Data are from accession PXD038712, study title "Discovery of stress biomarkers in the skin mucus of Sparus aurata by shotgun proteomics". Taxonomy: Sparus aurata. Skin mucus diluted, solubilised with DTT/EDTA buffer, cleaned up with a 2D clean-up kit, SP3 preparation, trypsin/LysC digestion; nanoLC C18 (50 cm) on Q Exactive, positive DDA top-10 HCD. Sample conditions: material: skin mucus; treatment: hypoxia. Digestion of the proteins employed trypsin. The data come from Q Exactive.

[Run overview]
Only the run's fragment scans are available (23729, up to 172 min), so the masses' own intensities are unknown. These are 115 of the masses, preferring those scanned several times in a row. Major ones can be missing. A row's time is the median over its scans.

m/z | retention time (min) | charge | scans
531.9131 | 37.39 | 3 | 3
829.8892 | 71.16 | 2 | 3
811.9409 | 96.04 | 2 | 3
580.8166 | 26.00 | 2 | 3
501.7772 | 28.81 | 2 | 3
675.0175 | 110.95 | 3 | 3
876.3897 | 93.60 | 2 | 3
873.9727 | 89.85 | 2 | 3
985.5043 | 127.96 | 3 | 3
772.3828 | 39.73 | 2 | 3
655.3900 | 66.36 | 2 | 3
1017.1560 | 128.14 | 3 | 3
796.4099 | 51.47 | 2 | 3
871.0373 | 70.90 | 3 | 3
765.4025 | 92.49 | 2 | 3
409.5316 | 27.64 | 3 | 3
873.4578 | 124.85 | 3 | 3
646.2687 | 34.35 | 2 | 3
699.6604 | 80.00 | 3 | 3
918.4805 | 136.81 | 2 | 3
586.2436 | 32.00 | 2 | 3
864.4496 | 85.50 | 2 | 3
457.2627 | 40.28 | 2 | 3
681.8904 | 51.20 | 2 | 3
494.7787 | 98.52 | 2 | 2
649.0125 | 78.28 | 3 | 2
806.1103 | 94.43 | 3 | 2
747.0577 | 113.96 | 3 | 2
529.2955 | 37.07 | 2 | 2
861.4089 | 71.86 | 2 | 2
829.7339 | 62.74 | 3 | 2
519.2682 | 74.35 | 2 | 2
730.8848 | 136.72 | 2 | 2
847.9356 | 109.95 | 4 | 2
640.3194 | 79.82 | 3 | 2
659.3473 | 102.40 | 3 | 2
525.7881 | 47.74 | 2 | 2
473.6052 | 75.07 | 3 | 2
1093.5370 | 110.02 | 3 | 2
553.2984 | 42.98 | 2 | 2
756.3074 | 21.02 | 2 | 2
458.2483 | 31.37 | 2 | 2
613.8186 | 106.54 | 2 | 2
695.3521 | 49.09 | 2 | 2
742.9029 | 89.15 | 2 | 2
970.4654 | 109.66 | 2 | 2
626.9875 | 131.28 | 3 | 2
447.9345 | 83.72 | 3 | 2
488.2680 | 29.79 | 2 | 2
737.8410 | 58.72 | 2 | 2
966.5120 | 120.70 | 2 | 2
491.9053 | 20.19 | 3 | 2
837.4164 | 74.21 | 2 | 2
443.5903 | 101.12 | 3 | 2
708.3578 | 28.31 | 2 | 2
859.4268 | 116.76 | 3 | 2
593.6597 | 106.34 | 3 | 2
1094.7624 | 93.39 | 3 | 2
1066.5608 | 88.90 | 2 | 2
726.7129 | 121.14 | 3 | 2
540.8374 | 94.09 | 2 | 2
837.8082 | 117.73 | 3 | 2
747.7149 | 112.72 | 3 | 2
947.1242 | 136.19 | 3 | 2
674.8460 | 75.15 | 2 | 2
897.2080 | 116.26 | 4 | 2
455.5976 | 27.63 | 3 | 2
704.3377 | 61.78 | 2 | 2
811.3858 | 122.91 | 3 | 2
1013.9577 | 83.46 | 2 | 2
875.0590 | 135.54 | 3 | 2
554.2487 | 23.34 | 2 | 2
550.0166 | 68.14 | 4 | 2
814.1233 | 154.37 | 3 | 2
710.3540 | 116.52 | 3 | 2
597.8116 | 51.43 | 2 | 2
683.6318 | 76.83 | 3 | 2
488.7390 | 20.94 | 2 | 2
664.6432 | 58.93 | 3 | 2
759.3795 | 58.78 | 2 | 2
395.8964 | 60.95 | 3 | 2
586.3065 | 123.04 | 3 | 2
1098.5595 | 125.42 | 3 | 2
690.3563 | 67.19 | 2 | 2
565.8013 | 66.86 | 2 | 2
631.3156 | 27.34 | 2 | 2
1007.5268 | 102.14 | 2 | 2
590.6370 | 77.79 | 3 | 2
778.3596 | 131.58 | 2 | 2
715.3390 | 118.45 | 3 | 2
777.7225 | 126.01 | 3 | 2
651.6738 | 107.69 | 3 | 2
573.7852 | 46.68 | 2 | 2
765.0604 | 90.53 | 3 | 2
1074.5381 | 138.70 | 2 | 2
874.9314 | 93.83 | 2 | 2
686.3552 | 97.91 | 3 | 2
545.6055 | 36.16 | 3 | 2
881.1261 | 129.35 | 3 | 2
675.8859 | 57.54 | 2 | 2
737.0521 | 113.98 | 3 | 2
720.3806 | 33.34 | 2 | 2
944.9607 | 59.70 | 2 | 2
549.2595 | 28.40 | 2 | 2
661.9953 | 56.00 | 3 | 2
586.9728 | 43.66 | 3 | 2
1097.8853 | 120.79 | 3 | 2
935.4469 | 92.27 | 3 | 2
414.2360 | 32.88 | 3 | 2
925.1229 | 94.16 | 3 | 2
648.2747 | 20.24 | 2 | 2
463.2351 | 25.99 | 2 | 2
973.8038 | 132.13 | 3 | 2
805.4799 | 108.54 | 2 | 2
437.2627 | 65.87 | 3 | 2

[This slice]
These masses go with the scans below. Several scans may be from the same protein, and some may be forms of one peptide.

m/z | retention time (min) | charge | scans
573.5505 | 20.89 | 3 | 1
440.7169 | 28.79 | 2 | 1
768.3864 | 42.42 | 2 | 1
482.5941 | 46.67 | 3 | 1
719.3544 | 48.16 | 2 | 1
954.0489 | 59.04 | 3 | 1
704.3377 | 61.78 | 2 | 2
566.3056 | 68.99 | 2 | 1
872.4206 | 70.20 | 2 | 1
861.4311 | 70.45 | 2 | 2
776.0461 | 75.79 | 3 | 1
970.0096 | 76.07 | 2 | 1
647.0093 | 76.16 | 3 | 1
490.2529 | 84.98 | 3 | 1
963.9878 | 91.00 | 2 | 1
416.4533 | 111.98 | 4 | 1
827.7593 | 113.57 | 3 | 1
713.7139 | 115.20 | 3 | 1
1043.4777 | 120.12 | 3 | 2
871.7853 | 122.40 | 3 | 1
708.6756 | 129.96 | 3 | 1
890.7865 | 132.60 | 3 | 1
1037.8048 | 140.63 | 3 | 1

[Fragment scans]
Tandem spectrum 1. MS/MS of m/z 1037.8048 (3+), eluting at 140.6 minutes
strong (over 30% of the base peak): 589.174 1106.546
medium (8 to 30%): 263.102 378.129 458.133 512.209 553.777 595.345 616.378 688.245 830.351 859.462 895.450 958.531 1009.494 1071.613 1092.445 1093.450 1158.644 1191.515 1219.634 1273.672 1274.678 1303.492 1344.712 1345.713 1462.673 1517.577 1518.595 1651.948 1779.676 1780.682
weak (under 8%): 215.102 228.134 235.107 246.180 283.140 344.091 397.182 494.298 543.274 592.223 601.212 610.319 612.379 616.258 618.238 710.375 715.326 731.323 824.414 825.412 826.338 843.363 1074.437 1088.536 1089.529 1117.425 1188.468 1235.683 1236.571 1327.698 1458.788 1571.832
Peptide: C(pyrocam)EANMVGDKEADVDFDIIPNANDTFTVK
Certainty: medium, 70%
Runners-up: -
Source protein: Filamin B (FLNB, A0A671XU40), if the peptide is right
Matched peaks: internal DV 215.102, internal DF-CO 235.107, y2 246.180, internal DF 263.102, internal PNA 283.140, b3 344.091, internal DFD 378.129, internal PNAN 397.182, b4 458.133, y4 494.298, internal PNAND 512.209, y10 2+ 553.777, b5 589.174, y5 595.345, y11 2+ 610.319, b6 688.245, y6 710.375, y7 824.414, y8 895.450, y9 1009.494, y10-H2O 1088.536, y10-NH3 1089.529, y10 1106.546, b10 1117.425, b11 1188.468, y11 1219.634, b12 1303.492, b14 1517.577, b16 1779.676, b16 13C 1780.682

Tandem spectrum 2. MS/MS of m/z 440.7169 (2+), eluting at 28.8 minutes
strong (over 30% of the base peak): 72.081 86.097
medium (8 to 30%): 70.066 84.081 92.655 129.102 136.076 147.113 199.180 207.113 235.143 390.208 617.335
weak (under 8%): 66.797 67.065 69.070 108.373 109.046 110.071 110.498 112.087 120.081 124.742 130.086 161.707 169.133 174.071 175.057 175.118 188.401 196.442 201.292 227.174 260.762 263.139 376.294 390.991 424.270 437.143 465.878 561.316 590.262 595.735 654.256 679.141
Peptide: none found

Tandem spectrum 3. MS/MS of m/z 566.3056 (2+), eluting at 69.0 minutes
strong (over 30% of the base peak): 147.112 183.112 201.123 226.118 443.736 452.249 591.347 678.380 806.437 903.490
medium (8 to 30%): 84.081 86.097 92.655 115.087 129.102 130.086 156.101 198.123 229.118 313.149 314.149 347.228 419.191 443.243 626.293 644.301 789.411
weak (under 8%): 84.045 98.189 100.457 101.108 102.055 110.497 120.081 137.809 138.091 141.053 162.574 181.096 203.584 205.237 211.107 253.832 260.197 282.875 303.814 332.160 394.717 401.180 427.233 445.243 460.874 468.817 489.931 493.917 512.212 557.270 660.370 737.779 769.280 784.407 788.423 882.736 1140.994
Peptide: EVPQSPFSIK
Certainty: high, 99%
Runners-up: -
Source protein: Filamin B (FLNB, A0A671XU40)
Matched peaks: imm. E-H2O 84.045, imm. K-NH3 84.081, imm. L/I 86.097, imm. K 101.108, a1 102.055, imm. F 120.081, y1-H2O 129.102, y1-NH3 130.086, y1 147.112, internal PQ-CO 198.123, a2 201.123, b2-H2O 211.107, internal PQ 226.118, b2 229.118, y2 260.197, internal PQS 313.149, internal SPF-H2O 314.149, internal SPF 332.160, y3 347.228, y7-H2O 2+ 394.717, internal SPFS 419.191, y8-H2O 2+ 443.243, y8-NH3 2+ 443.736, internal PFSI 445.243, y8 2+ 452.249, internal PQSPF 557.270, y5 591.347, internal PQSPFS 644.301, y6-H2O 660.370, y6 678.380, y7-H2O 788.423, y7-NH3 789.411, y7 806.437, y8 903.490

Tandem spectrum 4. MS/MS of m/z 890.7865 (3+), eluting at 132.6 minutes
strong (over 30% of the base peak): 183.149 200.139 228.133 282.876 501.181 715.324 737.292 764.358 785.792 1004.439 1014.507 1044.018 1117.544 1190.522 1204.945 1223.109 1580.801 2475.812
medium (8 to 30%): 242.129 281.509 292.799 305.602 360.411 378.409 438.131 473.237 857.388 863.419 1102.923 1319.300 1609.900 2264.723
Peptide: NIPIFDYQVYFQKPGAAEAELEK
Certainty: low, 60%
Runners-up: -
Source protein: Epoxide hydrolase 2, cytoplasmic (LOC115577027, A0A671Z0Y3), if the peptide is right
Matched peaks: a2 200.139, b2 228.133, internal PIFD 473.237, internal PIFDYQ 764.358, b7 863.419, y10 1014.507, y14 1580.801

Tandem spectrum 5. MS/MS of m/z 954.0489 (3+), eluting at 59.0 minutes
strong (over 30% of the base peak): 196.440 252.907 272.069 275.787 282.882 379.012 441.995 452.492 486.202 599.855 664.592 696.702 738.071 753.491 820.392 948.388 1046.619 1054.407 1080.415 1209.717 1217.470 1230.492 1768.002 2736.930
Peptide: QC(cam)ITSYWDQSASSEHSSC(cam)PQC(cam)GER
Certainty: low, 60%
Runners-up: -
Source protein: a variant or close relative of NACHT domain-containing protein (A0A671XAQ4), if the peptide is right
Matched peaks: b2-NH3 272.069, b4-NH3 486.202, prec-NH3 3+ 948.388, y18 2+ 1054.407, y9 1080.415, y10 1217.470

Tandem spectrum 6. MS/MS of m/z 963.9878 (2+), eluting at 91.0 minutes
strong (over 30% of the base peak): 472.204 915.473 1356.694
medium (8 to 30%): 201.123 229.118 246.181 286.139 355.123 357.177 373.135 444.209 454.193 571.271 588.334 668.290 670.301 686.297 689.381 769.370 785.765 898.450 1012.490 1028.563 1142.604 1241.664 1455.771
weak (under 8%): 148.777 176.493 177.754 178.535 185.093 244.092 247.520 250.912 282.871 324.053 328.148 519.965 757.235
Peptide: DSGVKLLSDLKDSPHC(cam)R
Certainty: low, 60%
Runners-up: -
Source protein: a variant or close relative of NACHT domain-containing protein (A0A671XAQ4), if the peptide is right
Matched peaks: y3-H2O 454.193, y3 472.204, b9-NH3 898.450, b9 915.473, y8 1012.490, b10 1028.563, b14 1455.771

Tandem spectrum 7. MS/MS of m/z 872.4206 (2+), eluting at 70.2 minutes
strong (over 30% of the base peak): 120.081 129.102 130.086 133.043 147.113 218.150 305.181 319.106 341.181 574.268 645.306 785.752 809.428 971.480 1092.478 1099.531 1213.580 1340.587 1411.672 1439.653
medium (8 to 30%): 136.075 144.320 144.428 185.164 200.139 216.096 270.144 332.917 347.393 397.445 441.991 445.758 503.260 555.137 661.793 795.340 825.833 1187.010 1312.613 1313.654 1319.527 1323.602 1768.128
Peptide: TGC(cam)LVNQPAEFTVSAK + a sodium ion in place of a proton (+21.982 Da) (site open)
Certainty: fairly high, 90%
Runners-up: -
Source protein: Filamin B (FLNB, A0A671XU40)
Matched peaks: imm. F 120.081, y1-H2O 129.102, y1-NH3 130.086, imm. C(cam) 133.043, y1 147.113, y2-H2O 200.139, y2 218.150, y3 305.181, b3 319.106, b6 645.306, y9 971.480, b10 1092.478, y10 1099.531, y11 1213.580, b12 1340.587, b13 1439.653

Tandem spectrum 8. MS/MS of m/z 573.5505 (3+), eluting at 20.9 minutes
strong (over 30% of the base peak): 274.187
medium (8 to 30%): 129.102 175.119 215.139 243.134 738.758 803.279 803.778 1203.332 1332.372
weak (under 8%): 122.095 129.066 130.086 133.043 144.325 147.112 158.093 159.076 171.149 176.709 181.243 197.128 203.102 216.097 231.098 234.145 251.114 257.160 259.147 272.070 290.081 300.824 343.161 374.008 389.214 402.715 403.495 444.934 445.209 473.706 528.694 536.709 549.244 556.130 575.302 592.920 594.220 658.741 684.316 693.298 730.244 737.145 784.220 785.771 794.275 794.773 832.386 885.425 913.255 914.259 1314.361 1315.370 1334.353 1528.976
Peptide: IEC(cam)EDQNDGSC(cam)DVR plus a sodium ion in place of a proton (+21.982 Da), site not determined
Certainty: fairly high, 90%
Runners-up: -
Source protein: Filamin B (FLNB, A0A671XU40)
Matched peaks: imm. C(cam) 133.043, y1-NH3 158.093, y1 175.119, a2 215.139, b2 243.134, y2-NH3 257.160, internal EC(cam)-H2O 272.070, y2 274.187, internal EC(cam) 290.081, y3 389.214, y9 2+ 536.709, y4 549.244, y10 2+ 594.220, y11 2+ 658.741, y6 693.298, y12-NH3 2+ 730.244, y12 2+ 738.758, y13-H2O 2+ 794.275, y13-NH3 2+ 794.773, y13 2+ 803.279, y13 2+ 13C 803.778

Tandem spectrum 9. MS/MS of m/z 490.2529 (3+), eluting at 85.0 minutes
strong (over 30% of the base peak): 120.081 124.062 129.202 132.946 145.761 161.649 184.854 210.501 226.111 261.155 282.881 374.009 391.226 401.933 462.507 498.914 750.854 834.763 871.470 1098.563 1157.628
Peptide: LGFTQDAQSLFNK
Certainty: low, 60%
Runners-up: -
Source protein: Interferon-induced protein with tetratricopeptide repeats 1-like (LOC115590993, A0A671URK2), if the peptide is right
Matched peaks: imm. F 120.081, y2 261.155

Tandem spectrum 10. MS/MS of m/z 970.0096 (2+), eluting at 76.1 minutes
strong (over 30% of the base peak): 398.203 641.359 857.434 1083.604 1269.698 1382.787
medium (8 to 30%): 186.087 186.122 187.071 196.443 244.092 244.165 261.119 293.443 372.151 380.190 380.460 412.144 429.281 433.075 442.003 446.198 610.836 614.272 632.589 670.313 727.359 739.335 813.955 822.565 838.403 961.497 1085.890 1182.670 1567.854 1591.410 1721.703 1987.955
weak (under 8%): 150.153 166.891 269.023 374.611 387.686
Peptide: DAGQGQLSVLITDPDGKPK
Certainty: high, 99%
Runners-up: -
Source protein: Filamin B (FLNB, A0A671XU40)
Matched peaks: internal GQ 186.087, internal GK 186.122, b2 187.071, b3 244.092, y2 244.165, b4 372.151, internal PDGK 398.203, b5-NH3 412.144, y4 429.281, y6 641.359, b7 670.313, b8-H2O 739.335, b9-H2O 838.403, y8 857.434, prec-NH3 2+ 961.497, y10 1083.604, y11 1182.670, y12 1269.698, y13 1382.787, y15 1567.854

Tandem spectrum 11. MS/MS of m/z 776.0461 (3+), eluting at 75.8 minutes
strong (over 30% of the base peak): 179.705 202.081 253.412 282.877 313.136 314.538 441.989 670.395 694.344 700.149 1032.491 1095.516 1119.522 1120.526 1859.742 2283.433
Peptide: SNPSHLTELDLSGNDLQDSGVK
Certainty: low, 60%
Runners-up: -
Source protein: a variant or close relative of NACHT domain-containing protein (A0A671XAQ4), if the peptide is right
Matched peaks: b2 202.081, y10 1032.491, y11 1119.522, y11 13C 1120.526

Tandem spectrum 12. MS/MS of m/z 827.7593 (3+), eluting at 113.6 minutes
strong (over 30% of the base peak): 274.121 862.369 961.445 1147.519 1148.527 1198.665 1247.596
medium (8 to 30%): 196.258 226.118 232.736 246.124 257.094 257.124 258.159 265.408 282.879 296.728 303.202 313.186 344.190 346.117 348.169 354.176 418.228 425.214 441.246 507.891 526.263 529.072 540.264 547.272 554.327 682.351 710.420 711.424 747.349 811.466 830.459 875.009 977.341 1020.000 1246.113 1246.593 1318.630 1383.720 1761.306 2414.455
Peptide: ALQQLGVTPQQAVWVDAEEDGVK
Certainty: high, 99%
Runners-up: -
Source protein: Epoxide hydrolase 2, cytoplasmic (LOC115577027, A0A671Z0Y3)
Matched peaks: y3 303.202, b3 313.186, internal PQQ 354.176, y4 418.228, internal PQQA 425.214, b4 441.246, y5 547.272, b5 554.327, b7 710.420, y7 747.349, b8 811.466, y8 862.369, y9 961.445, y10 1147.519, y10 13C 1148.527, y11 1246.593, y11 13C 1247.596

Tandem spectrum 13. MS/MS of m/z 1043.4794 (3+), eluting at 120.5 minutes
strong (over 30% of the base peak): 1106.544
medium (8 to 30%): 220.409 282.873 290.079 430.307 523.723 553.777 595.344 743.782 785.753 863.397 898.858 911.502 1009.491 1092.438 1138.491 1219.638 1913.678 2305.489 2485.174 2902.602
Peptide: C(cam)EANMVGDKEADVDFDIIPNANDTFTVK
Certainty: low, 60%
Runners-up: -
Source protein: Filamin B (FLNB, A0A671XU40), if the peptide is right
Matched peaks: b2 290.079, y10 2+ 553.777, y5 595.344, b16 2+ 898.858, y9 1009.491, y10 1106.544, y11 1219.638

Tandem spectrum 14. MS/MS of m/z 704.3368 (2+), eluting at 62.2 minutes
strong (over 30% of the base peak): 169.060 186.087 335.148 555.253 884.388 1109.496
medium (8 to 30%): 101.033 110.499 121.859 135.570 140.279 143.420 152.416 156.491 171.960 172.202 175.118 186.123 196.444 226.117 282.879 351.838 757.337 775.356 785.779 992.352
Peptide: ANIPQSFTVDC(cam)R
Certainty: fairly high, 90%
Runners-up: -
Source protein: Filamin B (FLNB, A0A671XU40)
Matched peaks: b2-NH3 169.060, y1 175.118, b2 186.087, internal PQ 226.117, y2 335.148, y9 2+ 555.253, y7 884.388, y9 1109.496

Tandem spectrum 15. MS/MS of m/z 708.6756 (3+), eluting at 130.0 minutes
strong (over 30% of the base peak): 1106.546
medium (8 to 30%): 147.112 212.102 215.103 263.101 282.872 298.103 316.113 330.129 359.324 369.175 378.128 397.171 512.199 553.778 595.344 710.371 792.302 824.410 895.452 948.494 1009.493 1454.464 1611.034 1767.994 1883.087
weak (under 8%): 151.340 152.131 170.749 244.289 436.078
Peptide: EADVDFDIIPNANDTFTVK
Certainty: high, 99%
Runners-up: -
Source protein: Filamin B (FLNB, A0A671XU40)
Matched peaks: y1 147.112, internal PN 212.102, internal DV 215.103, internal DF 263.101, b3-H2O 298.103, b3 316.113, internal DVD 330.129, internal DFD 378.128, b4-H2O 397.171, b5-H2O 512.199, y10 2+ 553.778, y5 595.344, y6 710.371, b7 792.302, y7 824.410, y8 895.452, y9 1009.493, y10 1106.546

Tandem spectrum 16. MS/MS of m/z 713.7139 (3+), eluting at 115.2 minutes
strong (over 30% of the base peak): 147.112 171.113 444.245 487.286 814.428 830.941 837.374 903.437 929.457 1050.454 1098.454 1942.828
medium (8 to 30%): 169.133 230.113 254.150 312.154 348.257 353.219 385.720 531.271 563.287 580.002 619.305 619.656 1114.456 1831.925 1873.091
Peptide: AVASLNTPLFPVDPSVSPAEK
Certainty: fairly high, 90%
Runners-up: -
Source protein: Epoxide hydrolase 2, cytoplasmic (LOC115577027, A0A671Z0Y3)
Matched peaks: y1 147.112, b2 171.113, internal PVD 312.154, y4 444.245, y5 531.271, y11 2+ 563.287, y8 814.428, y9 929.457

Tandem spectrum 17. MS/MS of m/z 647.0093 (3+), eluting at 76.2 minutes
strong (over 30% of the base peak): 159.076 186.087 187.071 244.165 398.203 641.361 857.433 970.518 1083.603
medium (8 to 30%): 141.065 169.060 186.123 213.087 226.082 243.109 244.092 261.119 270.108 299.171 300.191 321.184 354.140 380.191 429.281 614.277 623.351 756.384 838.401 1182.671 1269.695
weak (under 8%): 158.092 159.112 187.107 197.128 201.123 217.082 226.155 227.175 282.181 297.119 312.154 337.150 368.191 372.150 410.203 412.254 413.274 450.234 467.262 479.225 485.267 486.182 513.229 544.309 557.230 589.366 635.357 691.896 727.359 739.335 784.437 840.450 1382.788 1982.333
The same neutral mass as scan 10, in a different charge state and at about the same time. Shared peaks include that scan's y2, y4, y6, y8, y10, y11, y12 and y13.
Peptide: DAGQGQLSVLITDPDGKPK
Certainty: high, 99%
Runners-up: -
Source protein: Filamin B (FLNB, A0A671XU40)
Matched peaks: internal GQ-CO 158.092, a2 159.076, internal SV-CO 159.112, b2-H2O 169.060, internal GQ 186.087, internal GK 186.123, b2 187.071, internal SV 187.107, internal LS 201.123, internal DP 213.087, internal TD 217.082, b3-H2O 226.082, y2-H2O 226.155, internal LI 227.175, internal GQG 243.109, b3 244.092, y2 244.165, internal PDG 270.108, internal LSV-H2O 282.181, internal GQL 299.171, internal LSV 300.191, y6 2+ 321.184, b4-H2O 354.140, b4 372.150, internal PDGK 398.203, y4-NH3 412.254, internal LSVL 413.274, y4 429.281, y5 544.309, b6 557.230, y6-H2O 623.351, y12 2+ 635.357, y6 641.361, y13 2+ 691.896, b8-H2O 739.335, y7 756.384, y15 2+ 784.437, b9-H2O 838.401, y8 857.433, y9 970.518, y10 1083.603, y11 1182.671, y12 1269.695, y13 1382.788

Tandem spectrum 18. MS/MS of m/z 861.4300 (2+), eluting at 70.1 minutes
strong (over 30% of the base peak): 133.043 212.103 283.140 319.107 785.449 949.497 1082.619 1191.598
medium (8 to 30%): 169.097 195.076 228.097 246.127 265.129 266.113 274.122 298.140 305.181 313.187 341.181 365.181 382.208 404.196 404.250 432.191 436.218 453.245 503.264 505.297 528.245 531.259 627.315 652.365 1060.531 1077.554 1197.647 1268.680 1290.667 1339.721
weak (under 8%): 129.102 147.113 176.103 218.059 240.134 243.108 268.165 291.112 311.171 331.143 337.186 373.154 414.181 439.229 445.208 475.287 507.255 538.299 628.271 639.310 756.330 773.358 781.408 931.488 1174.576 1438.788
Relative to scan 7, this peptide measures about 21.98 Da lighter. Shared peaks include scan 7's b3, y1 and y3. Shifted by that mass: that scan's y9 to 949.497, y10 to 1077.554, y11 to 1191.598.
Peptide: TGC(cam)LVNQPAEFTVSAK
Certainty: high, 99%
Runners-up: -
Source protein: Filamin B (FLNB, A0A671XU40)
Matched peaks: y1-H2O 129.102, imm. C(cam) 133.043, y1 147.113, a3 291.112, internal PAE 298.140, y3 305.181, b3 319.107, internal GC(cam)L 331.143, a4 404.196, y4 404.250, b4-H2O 414.181, b4 432.191, internal VNQP 439.229, internal PAEF 445.208, a5 503.264, y5 505.297, b5 531.259, b6-NH3 628.271, y6 652.365, b7-NH3 756.330, b7 773.358, y7 781.408, y9-H2O 931.488, y9 949.497, y10-NH3 1060.531, y10 1077.554, y11-NH3 1174.576, y11 1191.598, y12 1290.667

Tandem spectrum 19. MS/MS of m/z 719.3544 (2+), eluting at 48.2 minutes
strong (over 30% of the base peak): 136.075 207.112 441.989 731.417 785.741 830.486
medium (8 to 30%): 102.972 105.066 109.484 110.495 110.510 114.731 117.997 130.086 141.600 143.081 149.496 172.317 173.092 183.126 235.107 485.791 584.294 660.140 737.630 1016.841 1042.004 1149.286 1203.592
Peptide: YAEEDVPRSPFK
Certainty: fairly high, 90%
Runners-up: -
Source protein: Filamin B (FLNB, A0A671XU40)
Matched peaks: y1-NH3 130.086, imm. Y 136.075, a2 207.112, b2 235.107, y6 731.417, y7 830.486, y10 1203.592

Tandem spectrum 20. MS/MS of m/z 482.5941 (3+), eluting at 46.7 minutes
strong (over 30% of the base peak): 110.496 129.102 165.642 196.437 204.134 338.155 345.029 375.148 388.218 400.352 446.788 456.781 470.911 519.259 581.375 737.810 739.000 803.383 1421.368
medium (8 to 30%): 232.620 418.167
Peptide: KGEITGEVLMPSGK
Certainty: low, 60%
Runners-up: -
Source protein: Filamin B (FLNB, A0A671XU40), if the peptide is right
Matched peaks: y1-H2O 129.102, y2 204.134, y4 388.218, y5 519.259

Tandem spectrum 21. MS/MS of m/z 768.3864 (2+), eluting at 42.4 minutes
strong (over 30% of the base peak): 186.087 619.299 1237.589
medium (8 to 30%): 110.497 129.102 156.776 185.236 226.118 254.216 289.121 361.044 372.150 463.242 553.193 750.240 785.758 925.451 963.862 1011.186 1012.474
Against scan 14, this peptide measures about 128.10 Da heavier. The peaks in common include that scan's b2. Shifted by that mass, divided by the ion's charge: that scan's y2 to 463.242 (y3 here), y7 to 1012.474 (y8 here), y9 to 1237.589 (y10 here), y9 2+ to 619.299 (y10 2+ here).
Peptide: ANIPQSFTVDC(cam)RK
Certainty: fairly high, 90%
Runners-up: -
Source protein: Filamin B (FLNB, A0A671XU40)
Matched peaks: y1-H2O 129.102, b2 186.087, internal PQ 226.118, y3 463.242, y10 2+ 619.299, y7 925.451, y8 1012.474, y10 1237.589

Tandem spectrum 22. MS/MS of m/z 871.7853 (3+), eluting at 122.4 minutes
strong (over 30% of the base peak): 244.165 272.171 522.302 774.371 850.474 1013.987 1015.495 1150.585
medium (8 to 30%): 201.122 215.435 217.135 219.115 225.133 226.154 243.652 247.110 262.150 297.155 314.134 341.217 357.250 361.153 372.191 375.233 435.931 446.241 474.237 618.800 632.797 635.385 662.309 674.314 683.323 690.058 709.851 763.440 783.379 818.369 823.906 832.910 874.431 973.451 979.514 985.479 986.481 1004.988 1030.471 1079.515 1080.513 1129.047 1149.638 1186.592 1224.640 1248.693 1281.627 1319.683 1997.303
Peptide: C(pyrocam)TYRPIQAGPHTVTVTFGGMVIPK
Certainty: medium, 65%
Runners-up: -
Source protein: Filamin B (FLNB, A0A671XU40), if the peptide is right
Matched peaks: y2-H2O 226.154, y2 244.165, y3 357.250, b11 2+ 632.797, b12-H2O 2+ 674.314, b12 2+ 683.323, b6 774.371, b14 2+ 783.379, b15-H2O 2+ 823.906, b15 2+ 832.910, b16-H2O 2+ 874.431, b8 973.451, b18 2+ 985.479, b19-H2O 2+ 1004.988, b19 2+ 1013.987, b9 1030.471, b20 2+ 1079.515, b21 2+ 1129.047, y11 1149.638, y12 1248.693

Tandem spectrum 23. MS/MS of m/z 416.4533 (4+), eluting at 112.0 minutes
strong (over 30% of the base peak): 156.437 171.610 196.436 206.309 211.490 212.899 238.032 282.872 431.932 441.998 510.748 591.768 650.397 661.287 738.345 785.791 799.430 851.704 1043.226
Peptide: NVKTPESVSDHMYR
Certainty: low, 60%
Runners-up: -
Source protein: 5'-deoxynucleotidase HDDC2 (HDDC2, A0A671X0N5), if the peptide is right
Matched peaks: b3 2+ 171.610, y11 2+ 661.287

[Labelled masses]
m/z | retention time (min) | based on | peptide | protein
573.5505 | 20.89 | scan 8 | IEC(cam)EDQNDGSC(cam)DVR + a sodium ion in place of a proton (+21.982 Da) (site open) | FLNB
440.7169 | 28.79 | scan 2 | unknown | -
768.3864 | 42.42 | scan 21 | ANIPQSFTVDC(cam)RK | FLNB
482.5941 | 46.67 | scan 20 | KGEITGEVLMPSGK (uncertain) | FLNB, if the peptide is right
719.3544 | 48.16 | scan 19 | YAEEDVPRSPFK | FLNB
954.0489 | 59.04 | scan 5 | QC(cam)ITSYWDQSASSEHSSC(cam)PQC(cam)GER (uncertain) | a variant or close relative of NACHT domain-containing protein (A0A671XAQ4), if the peptide is right
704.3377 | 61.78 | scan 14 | ANIPQSFTVDC(cam)R | FLNB
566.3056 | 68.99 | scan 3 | EVPQSPFSIK | FLNB
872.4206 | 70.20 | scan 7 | TGC(cam)LVNQPAEFTVSAK and a sodium ion in place of a proton (+21.982 Da), position not fixed by the fragments | FLNB
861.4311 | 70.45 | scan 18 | TGC(cam)LVNQPAEFTVSAK | FLNB
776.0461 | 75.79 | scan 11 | SNPSHLTELDLSGNDLQDSGVK (uncertain) | a variant or close relative of NACHT domain-containing protein (A0A671XAQ4), if the peptide is right
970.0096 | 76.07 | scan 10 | DAGQGQLSVLITDPDGKPK | FLNB
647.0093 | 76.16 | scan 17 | DAGQGQLSVLITDPDGKPK | FLNB
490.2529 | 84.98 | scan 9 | LGFTQDAQSLFNK (uncertain) | Interferon-induced protein with tetratricopeptide repeats 1-like (A0A671URK2), if the peptide is right
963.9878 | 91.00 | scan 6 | DSGVKLLSDLKDSPHC(cam)R (uncertain) | a variant or close relative of NACHT domain-containing protein (A0A671XAQ4), if the peptide is right
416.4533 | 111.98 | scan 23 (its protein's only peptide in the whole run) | NVKTPESVSDHMYR (uncertain) | HDDC2, if the peptide is right (rests on one peptide)
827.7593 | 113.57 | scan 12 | ALQQLGVTPQQAVWVDAEEDGVK | Epoxide hydrolase 2, cytoplasmic (A0A671Z0Y3)
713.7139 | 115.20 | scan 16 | AVASLNTPLFPVDPSVSPAEK | Epoxide hydrolase 2, cytoplasmic (A0A671Z0Y3)
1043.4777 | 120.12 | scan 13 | C(cam)EANMVGDKEADVDFDIIPNANDTFTVK (uncertain) | FLNB, if the peptide is right
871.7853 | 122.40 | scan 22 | C(pyrocam)TYRPIQAGPHTVTVTFGGMVIPK (uncertain) | FLNB, if the peptide is right
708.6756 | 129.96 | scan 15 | EADVDFDIIPNANDTFTVK | FLNB
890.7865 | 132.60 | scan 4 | NIPIFDYQVYFQKPGAAEAELEK (uncertain) | Epoxide hydrolase 2, cytoplasmic (A0A671Z0Y3), if the peptide is right
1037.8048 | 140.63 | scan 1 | C(pyrocam)EANMVGDKEADVDFDIIPNANDTFTVK (uncertain) | FLNB, if the peptide is right

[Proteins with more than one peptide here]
- Scans 3, 7, 8, 10, 14, 15, 17, 18, 19 and 21: 8 peptides of Filamin B (FLNB, A0A671XU40). These scans cover residues 592-605, 656-671, 790-808, 827-836, 1434-1446, 1494-1505 and 1542-1560 of its 2605 residues. Scans 1, 13, 20 and 22 may belong here too.
- Scans 12 and 16: 2 peptides of Epoxide hydrolase 2, cytoplasmic (LOC115577027, A0A671Z0Y3). These scans cover residues 169-191 and 353-373 of its 561 residues. Scan 4 may belong here too.